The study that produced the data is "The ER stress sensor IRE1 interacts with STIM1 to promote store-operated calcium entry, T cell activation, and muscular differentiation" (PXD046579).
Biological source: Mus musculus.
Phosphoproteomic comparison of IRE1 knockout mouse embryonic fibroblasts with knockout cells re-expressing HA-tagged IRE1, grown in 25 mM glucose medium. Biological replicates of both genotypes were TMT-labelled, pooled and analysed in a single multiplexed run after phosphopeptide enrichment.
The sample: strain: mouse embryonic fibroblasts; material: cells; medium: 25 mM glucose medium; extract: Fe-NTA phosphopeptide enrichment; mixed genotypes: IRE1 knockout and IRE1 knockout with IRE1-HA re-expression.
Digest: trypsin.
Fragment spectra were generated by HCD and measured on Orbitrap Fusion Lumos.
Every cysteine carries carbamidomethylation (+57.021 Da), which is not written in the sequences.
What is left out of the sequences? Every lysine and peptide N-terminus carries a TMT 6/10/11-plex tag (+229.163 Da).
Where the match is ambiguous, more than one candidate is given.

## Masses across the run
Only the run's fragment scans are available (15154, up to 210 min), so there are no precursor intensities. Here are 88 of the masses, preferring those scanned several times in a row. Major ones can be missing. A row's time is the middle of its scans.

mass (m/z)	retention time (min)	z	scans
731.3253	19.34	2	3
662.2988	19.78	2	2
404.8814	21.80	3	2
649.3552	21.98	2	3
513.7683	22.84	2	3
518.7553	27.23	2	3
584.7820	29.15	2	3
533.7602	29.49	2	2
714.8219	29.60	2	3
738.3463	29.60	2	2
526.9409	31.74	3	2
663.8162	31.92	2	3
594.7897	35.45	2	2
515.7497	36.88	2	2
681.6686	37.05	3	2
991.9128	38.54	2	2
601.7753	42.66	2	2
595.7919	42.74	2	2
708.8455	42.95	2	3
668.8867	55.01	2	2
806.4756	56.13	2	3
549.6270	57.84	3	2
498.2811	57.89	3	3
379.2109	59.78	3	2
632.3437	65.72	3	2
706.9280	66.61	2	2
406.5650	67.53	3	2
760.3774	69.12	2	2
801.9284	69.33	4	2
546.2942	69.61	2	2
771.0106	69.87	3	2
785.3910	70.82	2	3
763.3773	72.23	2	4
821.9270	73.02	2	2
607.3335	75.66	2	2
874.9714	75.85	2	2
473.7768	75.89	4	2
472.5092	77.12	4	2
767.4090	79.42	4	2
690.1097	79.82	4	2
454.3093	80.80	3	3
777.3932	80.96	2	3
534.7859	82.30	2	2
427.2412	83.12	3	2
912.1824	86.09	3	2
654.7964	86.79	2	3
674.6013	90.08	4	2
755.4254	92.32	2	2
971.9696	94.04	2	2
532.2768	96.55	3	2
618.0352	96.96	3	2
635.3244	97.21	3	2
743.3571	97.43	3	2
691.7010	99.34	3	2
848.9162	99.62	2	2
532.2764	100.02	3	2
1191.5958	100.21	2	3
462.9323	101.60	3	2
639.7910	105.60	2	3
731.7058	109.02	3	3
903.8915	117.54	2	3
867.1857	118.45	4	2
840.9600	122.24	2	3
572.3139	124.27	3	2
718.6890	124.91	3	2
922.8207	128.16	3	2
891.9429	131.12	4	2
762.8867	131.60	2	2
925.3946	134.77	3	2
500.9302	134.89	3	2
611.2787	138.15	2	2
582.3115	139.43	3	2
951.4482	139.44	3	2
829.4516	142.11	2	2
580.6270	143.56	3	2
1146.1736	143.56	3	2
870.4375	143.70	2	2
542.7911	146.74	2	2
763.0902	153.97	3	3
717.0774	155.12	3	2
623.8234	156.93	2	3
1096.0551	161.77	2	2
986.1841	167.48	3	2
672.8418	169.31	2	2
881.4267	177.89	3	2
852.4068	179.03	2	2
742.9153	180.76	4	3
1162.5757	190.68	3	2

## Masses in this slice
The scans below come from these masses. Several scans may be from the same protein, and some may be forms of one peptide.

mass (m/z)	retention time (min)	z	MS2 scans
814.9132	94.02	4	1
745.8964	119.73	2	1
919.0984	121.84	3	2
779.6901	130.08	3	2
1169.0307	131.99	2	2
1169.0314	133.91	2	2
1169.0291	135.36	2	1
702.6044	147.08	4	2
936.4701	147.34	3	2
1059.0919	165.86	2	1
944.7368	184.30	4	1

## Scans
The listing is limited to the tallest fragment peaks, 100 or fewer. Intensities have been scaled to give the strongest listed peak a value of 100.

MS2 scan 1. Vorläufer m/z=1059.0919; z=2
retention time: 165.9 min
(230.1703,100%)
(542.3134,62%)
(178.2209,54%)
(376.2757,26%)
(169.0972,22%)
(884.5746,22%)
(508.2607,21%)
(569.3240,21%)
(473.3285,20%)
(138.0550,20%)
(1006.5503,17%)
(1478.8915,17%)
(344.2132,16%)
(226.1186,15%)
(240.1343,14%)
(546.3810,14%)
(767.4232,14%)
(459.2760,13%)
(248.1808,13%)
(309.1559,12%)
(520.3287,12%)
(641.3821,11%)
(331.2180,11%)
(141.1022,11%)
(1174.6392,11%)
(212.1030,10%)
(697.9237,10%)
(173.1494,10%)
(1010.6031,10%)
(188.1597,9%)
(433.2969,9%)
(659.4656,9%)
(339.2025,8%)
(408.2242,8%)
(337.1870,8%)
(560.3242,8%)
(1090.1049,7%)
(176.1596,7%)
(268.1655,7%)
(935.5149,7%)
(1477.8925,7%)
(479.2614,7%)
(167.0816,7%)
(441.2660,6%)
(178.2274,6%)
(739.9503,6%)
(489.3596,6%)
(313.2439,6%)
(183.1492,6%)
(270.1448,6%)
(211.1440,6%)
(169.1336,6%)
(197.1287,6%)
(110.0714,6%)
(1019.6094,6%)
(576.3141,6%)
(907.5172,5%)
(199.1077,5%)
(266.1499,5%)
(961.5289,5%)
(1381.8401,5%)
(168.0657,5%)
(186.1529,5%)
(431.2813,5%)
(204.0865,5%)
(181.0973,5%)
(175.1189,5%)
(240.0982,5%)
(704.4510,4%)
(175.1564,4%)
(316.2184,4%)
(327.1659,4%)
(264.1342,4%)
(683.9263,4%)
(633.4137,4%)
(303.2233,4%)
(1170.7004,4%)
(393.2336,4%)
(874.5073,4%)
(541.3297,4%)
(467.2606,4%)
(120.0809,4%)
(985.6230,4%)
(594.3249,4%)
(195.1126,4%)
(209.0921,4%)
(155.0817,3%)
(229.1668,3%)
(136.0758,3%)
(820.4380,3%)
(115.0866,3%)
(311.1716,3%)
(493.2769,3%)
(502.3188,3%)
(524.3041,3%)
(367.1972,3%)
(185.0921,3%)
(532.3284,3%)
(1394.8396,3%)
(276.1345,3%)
Fragment matches:
230.1703  cleaved tag
303.2233  a1+
331.2180  b1+
376.2757  y1+
431.2813  a2+
441.2660  b2-H2O+
459.2760  b2+
489.3596  y2+
542.3134  b3-H3PO4+
546.3810  y3+
659.4656  y4+
884.5746  y6+
985.6230  y7+
1170.7004  y9+
1477.8925  y12+
Best hit: TQT(+79.97)PPLGQTPQLGLK
Est. probability: 99%

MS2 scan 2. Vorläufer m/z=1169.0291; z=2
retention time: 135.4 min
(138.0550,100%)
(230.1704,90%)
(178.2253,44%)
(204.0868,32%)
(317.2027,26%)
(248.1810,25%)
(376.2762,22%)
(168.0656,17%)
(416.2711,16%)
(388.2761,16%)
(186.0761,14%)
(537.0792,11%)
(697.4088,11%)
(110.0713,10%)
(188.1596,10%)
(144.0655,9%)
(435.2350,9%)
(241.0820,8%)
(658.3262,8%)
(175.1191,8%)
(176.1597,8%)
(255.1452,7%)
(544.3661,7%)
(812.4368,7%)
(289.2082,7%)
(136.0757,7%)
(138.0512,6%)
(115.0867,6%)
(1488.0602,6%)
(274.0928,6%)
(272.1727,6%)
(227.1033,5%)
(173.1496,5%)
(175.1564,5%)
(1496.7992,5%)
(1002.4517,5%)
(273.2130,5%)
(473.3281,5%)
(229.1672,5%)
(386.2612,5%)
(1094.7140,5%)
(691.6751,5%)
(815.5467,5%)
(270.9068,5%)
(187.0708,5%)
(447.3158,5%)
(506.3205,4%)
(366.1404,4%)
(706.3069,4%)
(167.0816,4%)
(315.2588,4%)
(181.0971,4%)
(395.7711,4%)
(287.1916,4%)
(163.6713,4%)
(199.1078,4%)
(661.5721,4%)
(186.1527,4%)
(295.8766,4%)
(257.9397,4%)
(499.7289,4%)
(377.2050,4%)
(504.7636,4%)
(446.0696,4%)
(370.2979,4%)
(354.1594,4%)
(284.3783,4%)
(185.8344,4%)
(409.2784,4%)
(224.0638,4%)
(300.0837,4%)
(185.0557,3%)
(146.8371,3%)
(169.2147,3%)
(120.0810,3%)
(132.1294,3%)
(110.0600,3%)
Fragment matches:
120.0810  Imm-F
230.1704  cleaved tag
289.2082  a1+
317.2027  b1+
376.2762  y1+
388.2761  a2+
416.2711  b2+
506.3205  y2-NH3+
697.4088  y4+
706.3069  y11-H3PO4++
812.4368  y5+
Best hit: SVPTVDS(+79.97)GNEDDDSSFK
Est. probability: 55%
Other contenders: SVPT(+79.97)VDSGNEDDDSSFK [35%]

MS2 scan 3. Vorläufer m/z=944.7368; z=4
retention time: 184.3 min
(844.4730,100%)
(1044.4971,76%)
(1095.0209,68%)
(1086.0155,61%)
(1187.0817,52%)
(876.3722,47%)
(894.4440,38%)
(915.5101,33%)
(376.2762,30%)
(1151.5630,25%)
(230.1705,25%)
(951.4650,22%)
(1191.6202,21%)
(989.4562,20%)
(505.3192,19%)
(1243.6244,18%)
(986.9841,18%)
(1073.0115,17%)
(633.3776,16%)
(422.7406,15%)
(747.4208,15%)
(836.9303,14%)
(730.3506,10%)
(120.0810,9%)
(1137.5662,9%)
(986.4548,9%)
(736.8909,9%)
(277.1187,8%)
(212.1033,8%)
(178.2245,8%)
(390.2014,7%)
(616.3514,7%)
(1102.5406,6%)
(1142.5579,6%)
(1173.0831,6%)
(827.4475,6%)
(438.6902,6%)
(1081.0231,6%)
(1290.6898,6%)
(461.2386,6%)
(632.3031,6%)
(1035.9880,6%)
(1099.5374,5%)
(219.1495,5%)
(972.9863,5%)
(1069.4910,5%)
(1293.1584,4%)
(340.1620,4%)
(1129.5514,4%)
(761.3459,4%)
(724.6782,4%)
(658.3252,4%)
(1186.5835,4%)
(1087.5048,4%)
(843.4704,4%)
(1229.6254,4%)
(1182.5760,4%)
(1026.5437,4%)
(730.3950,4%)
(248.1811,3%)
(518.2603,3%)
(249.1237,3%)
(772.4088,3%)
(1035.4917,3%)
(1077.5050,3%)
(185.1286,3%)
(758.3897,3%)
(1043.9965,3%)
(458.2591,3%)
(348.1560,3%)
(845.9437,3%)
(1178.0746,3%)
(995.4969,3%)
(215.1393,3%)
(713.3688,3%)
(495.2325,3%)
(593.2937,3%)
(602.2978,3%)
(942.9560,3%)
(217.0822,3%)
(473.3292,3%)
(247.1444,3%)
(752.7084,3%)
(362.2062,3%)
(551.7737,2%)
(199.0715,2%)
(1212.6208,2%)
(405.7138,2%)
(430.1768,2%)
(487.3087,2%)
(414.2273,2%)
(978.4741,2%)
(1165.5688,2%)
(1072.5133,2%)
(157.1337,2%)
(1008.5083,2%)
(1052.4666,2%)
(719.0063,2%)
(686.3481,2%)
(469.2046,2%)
Fragment matches:
120.0810  Imm-F
157.1337  LA-CO internal
185.1286  LA internal
199.0715  DT-H2O internal
212.1033  PN internal
215.1393  IT internal
217.0822  DT internal
219.1495  VF-CO internal
230.1705  cleaved tag
247.1444  VF internal
249.1237  FE-CO internal
277.1187  FE internal
340.1620  PNQ internal
348.1560  FEA internal
362.2062  a1+
376.2762  y1+
390.2014  b1+
414.2273  y5-NH3++
422.7406  y5++
458.2591  y6++
461.2386  b2+
469.2046  PNQE internal
487.3087  y2-H2O+
505.3192  y2+
518.2603  b3+
616.3514  y3-NH3+
632.3031  b4+
633.3776  y3+
730.3950  y4-NH3+
736.8909  b11++
747.4208  y4+
761.3459  b5+
772.4088  b12++
827.4475  y5-NH3+
836.9303  b13++
844.4730  y5+
876.3722  b6+
894.4440  b14++
915.5101  y6+
942.9560  b15-NH3++
951.4650  b15++
978.4741  b16-NH3++
986.9841  b16++
989.4562  b7+
1026.5437  y7-H2O+
1035.4917  b17-H2O++
1035.9880  b17-NH3++
1044.4971  b17++
1086.0155  b18-H2O++
1095.0209  b18++
1102.5406  b8+
1142.5579  b19-H2O++
1151.5630  b19++
1178.0746  b20-H2O++
1187.0817  b20++
1191.6202  y8+
1243.6244  b21++
1290.6898  y9+
1293.1584  b22++
Best hit: CAGNEDIITLRAEDNADTLALVFEAPNQEK
Est. probability: 99%

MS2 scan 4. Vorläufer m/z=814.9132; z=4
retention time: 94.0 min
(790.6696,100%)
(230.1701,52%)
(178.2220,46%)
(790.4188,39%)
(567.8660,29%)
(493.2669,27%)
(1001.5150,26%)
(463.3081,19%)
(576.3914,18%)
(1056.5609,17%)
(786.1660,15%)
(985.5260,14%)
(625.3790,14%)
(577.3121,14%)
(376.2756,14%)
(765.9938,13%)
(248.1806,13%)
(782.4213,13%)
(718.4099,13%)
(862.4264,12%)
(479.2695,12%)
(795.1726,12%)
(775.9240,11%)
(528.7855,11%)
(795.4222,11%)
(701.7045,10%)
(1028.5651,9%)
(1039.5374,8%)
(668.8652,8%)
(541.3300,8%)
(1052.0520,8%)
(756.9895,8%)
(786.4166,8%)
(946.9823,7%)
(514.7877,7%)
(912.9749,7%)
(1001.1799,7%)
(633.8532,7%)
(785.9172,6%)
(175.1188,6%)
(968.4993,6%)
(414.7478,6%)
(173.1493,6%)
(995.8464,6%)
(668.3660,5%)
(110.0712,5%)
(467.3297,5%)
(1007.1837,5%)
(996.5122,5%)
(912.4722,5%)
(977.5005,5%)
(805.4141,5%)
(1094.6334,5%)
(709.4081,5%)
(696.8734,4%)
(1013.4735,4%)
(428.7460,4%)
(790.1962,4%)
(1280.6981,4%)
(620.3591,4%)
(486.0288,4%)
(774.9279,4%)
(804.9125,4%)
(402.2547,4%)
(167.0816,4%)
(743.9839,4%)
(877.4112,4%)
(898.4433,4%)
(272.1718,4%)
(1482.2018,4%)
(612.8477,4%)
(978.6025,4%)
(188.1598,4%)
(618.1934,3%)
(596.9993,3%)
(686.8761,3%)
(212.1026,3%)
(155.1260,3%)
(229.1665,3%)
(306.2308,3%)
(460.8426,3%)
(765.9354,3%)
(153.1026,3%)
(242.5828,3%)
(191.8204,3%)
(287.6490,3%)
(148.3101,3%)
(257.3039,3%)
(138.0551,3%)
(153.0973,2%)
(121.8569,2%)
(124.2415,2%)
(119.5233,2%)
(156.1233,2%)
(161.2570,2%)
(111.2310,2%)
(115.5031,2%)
Fragment matches:
230.1701  cleaved tag
376.2756  y1+
402.2547  b2+
428.7460  b6++
463.3081  y2+
467.3297  y4++
493.2669  b7++
528.7855  b8++
541.3300  b3-NH3+
567.8660  y6++
576.3914  y3+
577.3121  b9++
625.3790  y7++
633.8532  b10++
668.3660  b11-H3PO4++
668.8652  b11-H3PO4++ iso1
696.8734  b12-H3PO4++
709.4081  y9-H2O++
718.4099  y9++
775.9240  y10++
790.4188  precursor-H3PO4++++
790.6696  precursor-H3PO4++++ iso1
804.9125  b14-H3PO4++
805.4141  b14-H3PO4++ iso1
862.4264  b15-H3PO4++
912.4722  y13++
912.9749  y13++ iso1
946.9823  y14-H3PO4++
968.4993  b7-NH3+
985.5260  b7+
1028.5651  a8+
1039.5374  b8-NH3+
1052.0520  y16-H3PO4++
1056.5609  b8+
Best hit: TARPNSEAPLS(+79.97)GSEDADDSNKLSK
Est. probability: 99%

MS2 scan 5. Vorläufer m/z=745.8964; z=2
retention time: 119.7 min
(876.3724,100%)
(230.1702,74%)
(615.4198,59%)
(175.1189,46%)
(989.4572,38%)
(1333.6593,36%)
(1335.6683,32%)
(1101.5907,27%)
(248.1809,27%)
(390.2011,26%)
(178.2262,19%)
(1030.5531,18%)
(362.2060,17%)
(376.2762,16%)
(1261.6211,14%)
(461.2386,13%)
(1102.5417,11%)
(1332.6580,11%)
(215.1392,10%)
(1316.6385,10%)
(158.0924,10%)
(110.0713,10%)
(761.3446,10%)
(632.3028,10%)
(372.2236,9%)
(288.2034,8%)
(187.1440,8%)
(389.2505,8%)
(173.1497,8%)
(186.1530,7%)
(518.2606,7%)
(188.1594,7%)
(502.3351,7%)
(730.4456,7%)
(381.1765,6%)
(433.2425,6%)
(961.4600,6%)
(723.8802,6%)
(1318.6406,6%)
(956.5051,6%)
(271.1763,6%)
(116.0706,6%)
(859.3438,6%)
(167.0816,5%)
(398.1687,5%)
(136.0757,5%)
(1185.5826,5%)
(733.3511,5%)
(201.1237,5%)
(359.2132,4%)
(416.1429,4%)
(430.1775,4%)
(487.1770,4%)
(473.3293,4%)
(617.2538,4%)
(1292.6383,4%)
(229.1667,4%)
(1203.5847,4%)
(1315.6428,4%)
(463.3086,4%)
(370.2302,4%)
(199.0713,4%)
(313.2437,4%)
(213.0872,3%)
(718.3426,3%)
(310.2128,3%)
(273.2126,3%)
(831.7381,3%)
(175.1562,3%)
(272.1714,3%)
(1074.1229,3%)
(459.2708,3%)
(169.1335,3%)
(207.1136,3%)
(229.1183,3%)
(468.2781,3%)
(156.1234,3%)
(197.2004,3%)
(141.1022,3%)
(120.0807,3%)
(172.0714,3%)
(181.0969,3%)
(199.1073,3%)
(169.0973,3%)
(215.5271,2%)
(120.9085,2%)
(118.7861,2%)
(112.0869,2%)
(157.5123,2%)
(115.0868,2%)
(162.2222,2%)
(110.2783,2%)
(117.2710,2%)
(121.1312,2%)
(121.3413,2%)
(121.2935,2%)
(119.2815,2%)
Relative to scan 3, the neutral mass is about 2285.14 Da lighter. Recurring here: that scan's b1+, b2+, b3+, b4+, b5+, b6+, b7+ and b8+.
Fragment matches:
112.0869  Imm-R-NH3
158.0924  y1-NH3+
172.0714  GN internal
175.1189  y1+
187.1440  IT-CO internal
201.1237  DI-CO internal
215.1392  IT internal
229.1183  DI internal
230.1702  cleaved tag
271.1763  y2-NH3+
288.2034  y2+
362.2060  a1+
372.2236  y3-NH3+
389.2505  y3+
390.2011  b1+
416.1429  GNED internal
433.2425  a2+
461.2386  b2+
502.3351  y4+
518.2606  b3+
615.4198  y5+
632.3028  b4+
730.4456  y6+
733.3511  a5+
761.3446  b5+
859.3438  b6-NH3+
876.3724  b6+
956.5051  y8-NH3+
961.4600  a7+
989.4572  b7+
1030.5531  y9+
1101.5907  y10+
1102.5417  b8+
1185.5826  b9-H2O+
1203.5847  b9+
Best hit: CAGNEDIITLR
Est. probability: 99%

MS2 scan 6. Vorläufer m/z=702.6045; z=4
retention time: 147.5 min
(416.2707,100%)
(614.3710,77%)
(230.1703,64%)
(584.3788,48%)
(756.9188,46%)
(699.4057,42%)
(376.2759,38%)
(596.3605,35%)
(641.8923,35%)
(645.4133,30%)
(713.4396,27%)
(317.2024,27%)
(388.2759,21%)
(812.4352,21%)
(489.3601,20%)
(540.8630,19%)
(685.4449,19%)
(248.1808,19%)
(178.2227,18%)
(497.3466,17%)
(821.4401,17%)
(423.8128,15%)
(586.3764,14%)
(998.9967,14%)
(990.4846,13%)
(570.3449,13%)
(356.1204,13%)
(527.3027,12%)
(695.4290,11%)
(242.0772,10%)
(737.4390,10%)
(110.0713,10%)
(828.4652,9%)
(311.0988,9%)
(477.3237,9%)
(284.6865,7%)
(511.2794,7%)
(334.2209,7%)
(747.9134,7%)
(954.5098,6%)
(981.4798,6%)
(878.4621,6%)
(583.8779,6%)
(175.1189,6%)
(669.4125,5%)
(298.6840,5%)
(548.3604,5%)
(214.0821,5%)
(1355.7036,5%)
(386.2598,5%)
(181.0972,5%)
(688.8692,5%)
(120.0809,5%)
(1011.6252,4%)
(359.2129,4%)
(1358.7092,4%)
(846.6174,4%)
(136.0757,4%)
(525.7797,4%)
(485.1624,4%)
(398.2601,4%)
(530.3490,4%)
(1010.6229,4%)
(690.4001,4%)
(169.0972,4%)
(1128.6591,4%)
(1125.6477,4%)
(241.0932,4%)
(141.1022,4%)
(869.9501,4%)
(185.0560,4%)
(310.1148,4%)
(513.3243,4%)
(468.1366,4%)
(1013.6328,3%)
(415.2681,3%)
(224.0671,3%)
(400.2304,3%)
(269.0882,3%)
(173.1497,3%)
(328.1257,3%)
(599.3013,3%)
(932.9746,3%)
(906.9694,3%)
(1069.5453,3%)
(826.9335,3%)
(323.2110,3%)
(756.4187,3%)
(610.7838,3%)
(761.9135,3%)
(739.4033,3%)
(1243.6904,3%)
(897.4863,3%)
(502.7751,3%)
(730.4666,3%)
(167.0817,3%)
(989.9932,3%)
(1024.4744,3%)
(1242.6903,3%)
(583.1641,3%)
Fragment matches:
120.0809  Imm-F
230.1703  cleaved tag
317.2024  b1+
376.2759  y1+
388.2759  a2+
398.2601  b2-H2O+
416.2707  b2+
423.8128  y3++
489.3601  y2+
497.3466  y4++
513.3243  b3+
540.8630  y5++
584.3788  y6++
586.3764  a4+
596.3605  b4-H2O+
614.3710  b4+
641.8923  y7++
685.4449  a5+
690.4001  y8-H2O++
695.4290  b5-H2O+
699.4057  y8++
713.4396  b5+
747.9134  y9-H2O++
756.9188  y9++
812.4352  y10-H2O++
821.4401  y10++
828.4652  b6+
846.6174  y3+
869.9501  y11-NH3++
878.4621  y11++
897.4863  b7-H3PO4+
906.9694  y12++
954.5098  b8-H3PO4+
998.9967  y14-H3PO4++
Best hit: SVPTVDS(+79.97)GNEDDDSSFKIK
Est. probability: 99%

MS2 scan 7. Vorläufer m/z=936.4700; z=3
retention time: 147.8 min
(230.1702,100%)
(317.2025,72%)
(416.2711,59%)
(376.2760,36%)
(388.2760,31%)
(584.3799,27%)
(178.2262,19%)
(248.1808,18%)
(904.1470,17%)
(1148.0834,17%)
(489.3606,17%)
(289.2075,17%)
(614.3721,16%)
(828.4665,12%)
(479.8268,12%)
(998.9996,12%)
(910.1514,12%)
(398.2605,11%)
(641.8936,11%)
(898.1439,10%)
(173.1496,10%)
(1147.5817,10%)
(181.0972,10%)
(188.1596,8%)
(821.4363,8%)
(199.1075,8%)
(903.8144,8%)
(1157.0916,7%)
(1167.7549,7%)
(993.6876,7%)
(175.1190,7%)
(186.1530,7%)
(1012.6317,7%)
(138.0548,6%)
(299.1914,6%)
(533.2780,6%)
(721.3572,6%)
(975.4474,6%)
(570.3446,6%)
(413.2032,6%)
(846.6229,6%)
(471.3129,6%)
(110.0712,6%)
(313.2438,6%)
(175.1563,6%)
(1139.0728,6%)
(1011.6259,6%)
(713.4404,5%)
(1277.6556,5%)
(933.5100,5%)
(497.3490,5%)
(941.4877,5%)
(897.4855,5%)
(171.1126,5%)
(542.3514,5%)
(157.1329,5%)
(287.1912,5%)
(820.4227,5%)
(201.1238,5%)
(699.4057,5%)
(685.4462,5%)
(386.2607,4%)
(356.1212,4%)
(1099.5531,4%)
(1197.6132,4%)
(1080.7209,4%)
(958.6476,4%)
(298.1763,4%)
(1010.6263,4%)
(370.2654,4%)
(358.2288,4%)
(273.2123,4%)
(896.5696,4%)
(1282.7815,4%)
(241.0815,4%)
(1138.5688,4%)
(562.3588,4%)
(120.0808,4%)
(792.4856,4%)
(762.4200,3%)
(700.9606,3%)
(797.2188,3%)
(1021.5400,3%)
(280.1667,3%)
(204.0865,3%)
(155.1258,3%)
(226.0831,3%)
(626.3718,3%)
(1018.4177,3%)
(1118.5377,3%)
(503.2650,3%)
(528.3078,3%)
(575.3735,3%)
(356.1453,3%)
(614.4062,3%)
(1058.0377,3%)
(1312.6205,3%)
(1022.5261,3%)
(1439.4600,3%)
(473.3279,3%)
Same neutral mass as scan 6, in a different charge state and at about the same time. The peaks in common include that scan's y1+, y2+, y3+, y4++, y6++, y7++, y8++ and y10++.
Fragment matches:
120.0808  Imm-F
171.1126  PT-CO internal
181.0972  PT-H2O internal
199.1075  PT internal
201.1238  TV internal
230.1702  cleaved tag
280.1667  VPT-H2O internal
289.2075  a1+
298.1763  VPT internal
317.2025  b1+
376.2760  y1+
388.2760  a2+
398.2605  b2-H2O+
413.2032  PTVD internal
416.2711  b2+
489.3606  y2+
497.3490  y4++
575.3735  y6-H2O++
584.3799  y6++
614.3721  b4+
641.8936  y7++
685.4462  a5+
699.4057  y8++
713.4404  b5+
821.4363  y10++
828.4665  b6+
846.6229  y3+
897.4855  b7-H3PO4+
903.8144  precursor-H3PO4+++
904.1470  precursor-H3PO4+++ iso1
941.4877  y13-H3PO4++
993.6876  y4+
998.9996  y14-H3PO4++
1080.7209  y5+
1147.5817  y17-H3PO4++
1148.0834  y17-H3PO4++ iso1
1167.7549  y6+
1282.7815  y7+
1312.6205  b11-H3PO4+
Best hit: SVPTVDS(+79.97)GNEDDDSSFKIK
Est. probability: 99%

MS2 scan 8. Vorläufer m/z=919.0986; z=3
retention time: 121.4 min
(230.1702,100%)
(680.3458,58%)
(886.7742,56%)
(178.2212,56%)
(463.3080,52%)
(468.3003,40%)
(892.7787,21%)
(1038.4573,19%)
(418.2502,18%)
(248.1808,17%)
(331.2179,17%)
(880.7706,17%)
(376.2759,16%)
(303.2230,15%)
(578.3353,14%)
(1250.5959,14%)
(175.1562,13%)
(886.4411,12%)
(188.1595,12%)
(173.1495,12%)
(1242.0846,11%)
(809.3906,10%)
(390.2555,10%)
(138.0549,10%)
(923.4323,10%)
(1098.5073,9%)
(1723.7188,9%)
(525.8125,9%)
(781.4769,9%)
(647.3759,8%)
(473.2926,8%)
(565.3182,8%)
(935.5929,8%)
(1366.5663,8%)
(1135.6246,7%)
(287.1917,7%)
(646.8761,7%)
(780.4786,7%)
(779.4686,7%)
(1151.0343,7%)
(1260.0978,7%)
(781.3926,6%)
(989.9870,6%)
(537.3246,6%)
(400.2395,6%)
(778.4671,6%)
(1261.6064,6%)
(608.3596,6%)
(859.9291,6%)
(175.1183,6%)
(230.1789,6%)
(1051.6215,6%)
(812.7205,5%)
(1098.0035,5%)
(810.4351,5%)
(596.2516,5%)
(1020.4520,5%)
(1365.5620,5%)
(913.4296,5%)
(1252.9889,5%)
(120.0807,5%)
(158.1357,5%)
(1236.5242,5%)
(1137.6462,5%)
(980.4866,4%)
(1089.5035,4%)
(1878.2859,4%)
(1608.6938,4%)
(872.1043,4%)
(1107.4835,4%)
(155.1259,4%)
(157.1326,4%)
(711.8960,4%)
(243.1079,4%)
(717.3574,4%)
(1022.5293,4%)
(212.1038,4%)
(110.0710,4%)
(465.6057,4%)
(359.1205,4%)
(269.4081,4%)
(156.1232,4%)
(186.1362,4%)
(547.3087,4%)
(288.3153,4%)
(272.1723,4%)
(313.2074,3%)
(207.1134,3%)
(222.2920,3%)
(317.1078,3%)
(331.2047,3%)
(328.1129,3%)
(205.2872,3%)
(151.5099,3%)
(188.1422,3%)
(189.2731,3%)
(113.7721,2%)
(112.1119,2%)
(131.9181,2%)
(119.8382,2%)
Fragment matches:
120.0807  Imm-F
230.1702  cleaved tag
303.2230  a1+
331.2179  b1+
359.1205  DEN internal
376.2759  y1+
390.2555  a2+
400.2395  b2-H2O+
418.2502  b2+
463.3080  y2+
468.3003  y4++
525.8125  y5++
537.3246  a3+
547.3087  b3-H2O+
565.3182  b3+
578.3353  y3+
646.8761  y7++
647.3759  y7++ iso1
680.3458  b4+
717.3574  EDKD internal
781.3926  a5+
809.3906  b5+
810.4351  y10-H3PO4++
886.4411  precursor-H3PO4+++
913.4296  precursor-NH3+++
923.4323  b6+
935.5929  y4+
1020.4520  b7-H2O+
1038.4573  b7+
1098.0035  b15-H3PO4++
1098.5073  b15-H3PO4++ iso1
1107.4835  b8-H3PO4+
1236.5242  b9-H3PO4+
1365.5620  b10-H3PO4+
1366.5663  b10-H3PO4+ iso1
Best hit: TSFDENDS(+79.97)EELEDKDSK
Est. probability: 99%

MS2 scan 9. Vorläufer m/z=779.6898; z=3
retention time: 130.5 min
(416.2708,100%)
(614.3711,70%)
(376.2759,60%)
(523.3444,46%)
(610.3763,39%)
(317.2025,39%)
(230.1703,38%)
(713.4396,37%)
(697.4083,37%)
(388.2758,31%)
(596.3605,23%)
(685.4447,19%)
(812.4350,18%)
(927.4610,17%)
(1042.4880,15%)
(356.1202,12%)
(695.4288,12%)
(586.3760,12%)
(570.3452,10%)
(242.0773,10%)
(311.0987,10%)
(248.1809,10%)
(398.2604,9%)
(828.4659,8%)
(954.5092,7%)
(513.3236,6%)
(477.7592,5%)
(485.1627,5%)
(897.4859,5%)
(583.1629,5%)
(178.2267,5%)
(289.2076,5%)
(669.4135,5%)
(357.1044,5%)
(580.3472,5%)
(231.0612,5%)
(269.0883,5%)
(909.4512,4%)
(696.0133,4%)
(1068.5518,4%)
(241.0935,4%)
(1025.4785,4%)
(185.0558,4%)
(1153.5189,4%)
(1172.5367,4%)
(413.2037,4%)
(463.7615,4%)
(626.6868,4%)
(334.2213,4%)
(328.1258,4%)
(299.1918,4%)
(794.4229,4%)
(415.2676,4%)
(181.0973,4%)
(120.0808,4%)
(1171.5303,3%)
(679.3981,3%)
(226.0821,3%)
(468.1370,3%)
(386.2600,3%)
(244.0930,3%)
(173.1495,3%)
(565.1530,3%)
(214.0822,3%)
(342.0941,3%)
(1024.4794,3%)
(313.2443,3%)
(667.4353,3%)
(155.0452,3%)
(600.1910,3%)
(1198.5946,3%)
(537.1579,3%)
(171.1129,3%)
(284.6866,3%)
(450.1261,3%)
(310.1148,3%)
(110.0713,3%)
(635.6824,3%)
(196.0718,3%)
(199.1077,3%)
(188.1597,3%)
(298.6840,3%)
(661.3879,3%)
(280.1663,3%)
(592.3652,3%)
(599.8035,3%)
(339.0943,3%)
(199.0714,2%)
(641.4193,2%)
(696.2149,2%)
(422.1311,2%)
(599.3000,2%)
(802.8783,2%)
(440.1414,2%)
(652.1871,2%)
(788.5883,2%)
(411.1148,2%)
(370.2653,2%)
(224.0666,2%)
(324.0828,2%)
Against scan 7, this peptide measures about 470.34 Da lighter. Shared peaks include scan 7's b1+, b2+, b4+, b5+, b6+ and y1+. Shifted by that mass: that scan's y4+ to 523.3444 (y2+ here), y5+ to 610.3763 (y3+ here), y6+ to 697.4083 (y4+ here), y7+ to 812.4350 (y5+ here).
Fragment matches:
120.0808  Imm-F
171.1129  PT-CO internal
181.0973  PT-H2O internal
199.1077  PT internal
226.0821  NE-H2O internal
230.1703  cleaved tag
231.0612  DD internal
244.0930  NE internal
289.2076  a1+
317.2025  b1+
376.2759  y1+
388.2758  a2+
398.2604  b2-H2O+
413.2037  PTVD internal
416.2708  b2+
513.3236  b3+
523.3444  y2+
586.3760  a4+
592.3652  y3-H2O+
596.3605  b4-H2O+
610.3763  y3+
614.3711  b4+
679.3981  y4-H2O+
685.4447  a5+
695.4288  b5-H2O+
697.4083  y4+
713.4396  b5+
794.4229  y5-H2O+
812.4350  y5+
828.4659  b6+
897.4859  b7-H3PO4+
909.4512  y6-H2O+
927.4610  y6+
954.5092  b8-H3PO4+
1024.4794  y7-H2O+
1042.4880  y7+
1068.5518  b9-H3PO4+
1153.5189  y8-H2O+
1171.5303  y8+
1172.5367  y8+ iso1
Best hit: SVPTVDS(+79.97)GNEDDDSSFK
Est. probability: 99%

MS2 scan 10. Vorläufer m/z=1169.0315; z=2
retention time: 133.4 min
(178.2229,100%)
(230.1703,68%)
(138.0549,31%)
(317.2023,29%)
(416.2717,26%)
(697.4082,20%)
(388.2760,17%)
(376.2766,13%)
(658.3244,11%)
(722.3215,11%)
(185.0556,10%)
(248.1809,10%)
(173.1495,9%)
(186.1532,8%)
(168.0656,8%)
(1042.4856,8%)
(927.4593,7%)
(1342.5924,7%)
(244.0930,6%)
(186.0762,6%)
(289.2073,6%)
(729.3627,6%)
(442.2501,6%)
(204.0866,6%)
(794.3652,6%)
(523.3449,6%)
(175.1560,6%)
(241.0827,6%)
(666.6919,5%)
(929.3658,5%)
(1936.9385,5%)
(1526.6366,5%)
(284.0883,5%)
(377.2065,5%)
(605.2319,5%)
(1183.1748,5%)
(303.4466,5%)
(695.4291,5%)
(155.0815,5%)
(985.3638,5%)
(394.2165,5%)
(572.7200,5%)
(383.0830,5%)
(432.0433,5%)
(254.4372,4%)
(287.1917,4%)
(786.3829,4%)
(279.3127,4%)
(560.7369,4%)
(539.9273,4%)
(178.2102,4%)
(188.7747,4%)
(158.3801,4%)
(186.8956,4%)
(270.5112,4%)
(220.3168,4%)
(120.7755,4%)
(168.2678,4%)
Same neutral mass as scan 9, at another charge, but 3 min later. Shared peaks include that scan's b1+, b2+, y1+, y2+, y4+, y6+ and y7+.
Fragment matches:
230.1703  cleaved tag
289.2073  a1+
317.2023  b1+
376.2766  y1+
388.2760  a2+
416.2717  b2+
523.3449  y2+
695.4291  b5-H2O+
697.4082  y4+
927.4593  y6+
1042.4856  y7+
1342.5924  y10+
1526.6366  y12-H3PO4+
Best hit: SVPTVDS(+79.97)GNEDDDSSFK
Est. probability: 70%
Other contenders: SVPT(+79.97)VDSGNEDDDSSFK [30%]

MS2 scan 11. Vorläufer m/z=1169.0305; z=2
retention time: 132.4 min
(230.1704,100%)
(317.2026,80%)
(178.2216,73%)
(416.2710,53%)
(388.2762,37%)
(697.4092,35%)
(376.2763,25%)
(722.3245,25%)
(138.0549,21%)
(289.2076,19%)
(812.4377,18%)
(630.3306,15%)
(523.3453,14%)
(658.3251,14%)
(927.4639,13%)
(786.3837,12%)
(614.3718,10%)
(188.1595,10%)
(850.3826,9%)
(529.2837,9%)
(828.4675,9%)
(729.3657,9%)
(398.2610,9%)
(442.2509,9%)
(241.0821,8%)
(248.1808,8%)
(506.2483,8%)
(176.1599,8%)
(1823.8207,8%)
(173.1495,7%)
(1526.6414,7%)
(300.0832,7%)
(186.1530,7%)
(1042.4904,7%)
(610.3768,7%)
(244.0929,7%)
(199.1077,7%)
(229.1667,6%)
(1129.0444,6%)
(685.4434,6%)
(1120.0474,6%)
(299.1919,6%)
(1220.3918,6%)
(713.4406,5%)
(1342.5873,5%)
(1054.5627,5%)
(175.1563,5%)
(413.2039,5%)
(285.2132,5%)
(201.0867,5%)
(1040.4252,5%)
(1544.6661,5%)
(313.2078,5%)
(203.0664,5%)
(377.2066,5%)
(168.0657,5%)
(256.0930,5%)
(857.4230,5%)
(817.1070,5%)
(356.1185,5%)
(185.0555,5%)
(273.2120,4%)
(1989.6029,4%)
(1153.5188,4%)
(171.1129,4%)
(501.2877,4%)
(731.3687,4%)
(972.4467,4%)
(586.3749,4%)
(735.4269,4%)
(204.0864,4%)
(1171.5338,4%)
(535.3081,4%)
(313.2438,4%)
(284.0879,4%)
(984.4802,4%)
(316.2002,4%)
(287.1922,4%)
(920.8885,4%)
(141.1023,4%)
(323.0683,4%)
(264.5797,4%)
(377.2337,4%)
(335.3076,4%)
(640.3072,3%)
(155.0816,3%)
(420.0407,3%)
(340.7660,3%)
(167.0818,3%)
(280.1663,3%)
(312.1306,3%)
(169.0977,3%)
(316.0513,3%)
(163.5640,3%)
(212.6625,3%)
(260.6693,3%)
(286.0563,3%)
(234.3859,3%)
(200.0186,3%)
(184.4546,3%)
Same neutral mass as scan 9, in a different charge state, but 2 min later. Recurring here: that scan's y1+, y2+, y3+, y4+, y5+, y6+, y7+ and y8+.
Fragment matches:
230.1704  cleaved tag
289.2076  a1+
317.2026  b1+
376.2763  y1+
388.2762  a2+
398.2610  b2-H2O+
413.2039  PTVD internal
416.2710  b2+
523.3453  y2+
586.3749  a4+
610.3768  y3+
614.3718  b4+
685.4434  a5+
697.4092  y4+
713.4406  b5+
812.4377  y5+
828.4675  b6+
927.4639  y6+
1042.4904  y7+
1120.0474  precursor-H3PO4++
1153.5188  y8-H2O+
1171.5338  y8+
1342.5873  y10+
1526.6414  y12-H3PO4+
1823.8207  y15-H3PO4+
Best hit: SVPTVDS(+79.97)GNEDDDSSFK
Est. probability: 99%

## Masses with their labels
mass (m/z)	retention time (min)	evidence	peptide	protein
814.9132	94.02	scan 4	TARPNSEAPLS(+79.97)GSEDADDSNKLSK	Eif5b
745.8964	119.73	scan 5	CAGNEDIITLR	Pcna
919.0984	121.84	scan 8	TSFDENDS(+79.97)EELEDKDSK	Eif5b
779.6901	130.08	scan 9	SVPTVDS(+79.97)GNEDDDSSFK	Eif5b
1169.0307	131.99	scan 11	SVPTVDS(+79.97)GNEDDDSSFK	Eif5b
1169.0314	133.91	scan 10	SVPTVDS(+79.97)GNEDDDSSFK (site uncertain)	Eif5b
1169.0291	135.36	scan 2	SVPTVDS(+79.97)GNEDDDSSFK (site uncertain)	Eif5b
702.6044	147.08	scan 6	SVPTVDS(+79.97)GNEDDDSSFKIK	Eif5b
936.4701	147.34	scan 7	SVPTVDS(+79.97)GNEDDDSSFKIK	Eif5b
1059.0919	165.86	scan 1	TQT(+79.97)PPLGQTPQLGLK	Eif4g2
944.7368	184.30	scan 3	CAGNEDIITLRAEDNADTLALVFEAPNQEK	Pcna

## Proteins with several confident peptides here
- Scans 2, 4, 6, 7, 8, 9, 10 and 11: 4 peptides of Eukaryotic translation initiation factor 5B (Eif5b, Q05D44). These scans cover residues 107-123, 127-150 and 209-227 of its 1216 residues.
- Scans 3 and 5: 2 peptides of Proliferating cell nuclear antigen (Pcna, P17918). These scans cover residues 81-110 of its 261 residues.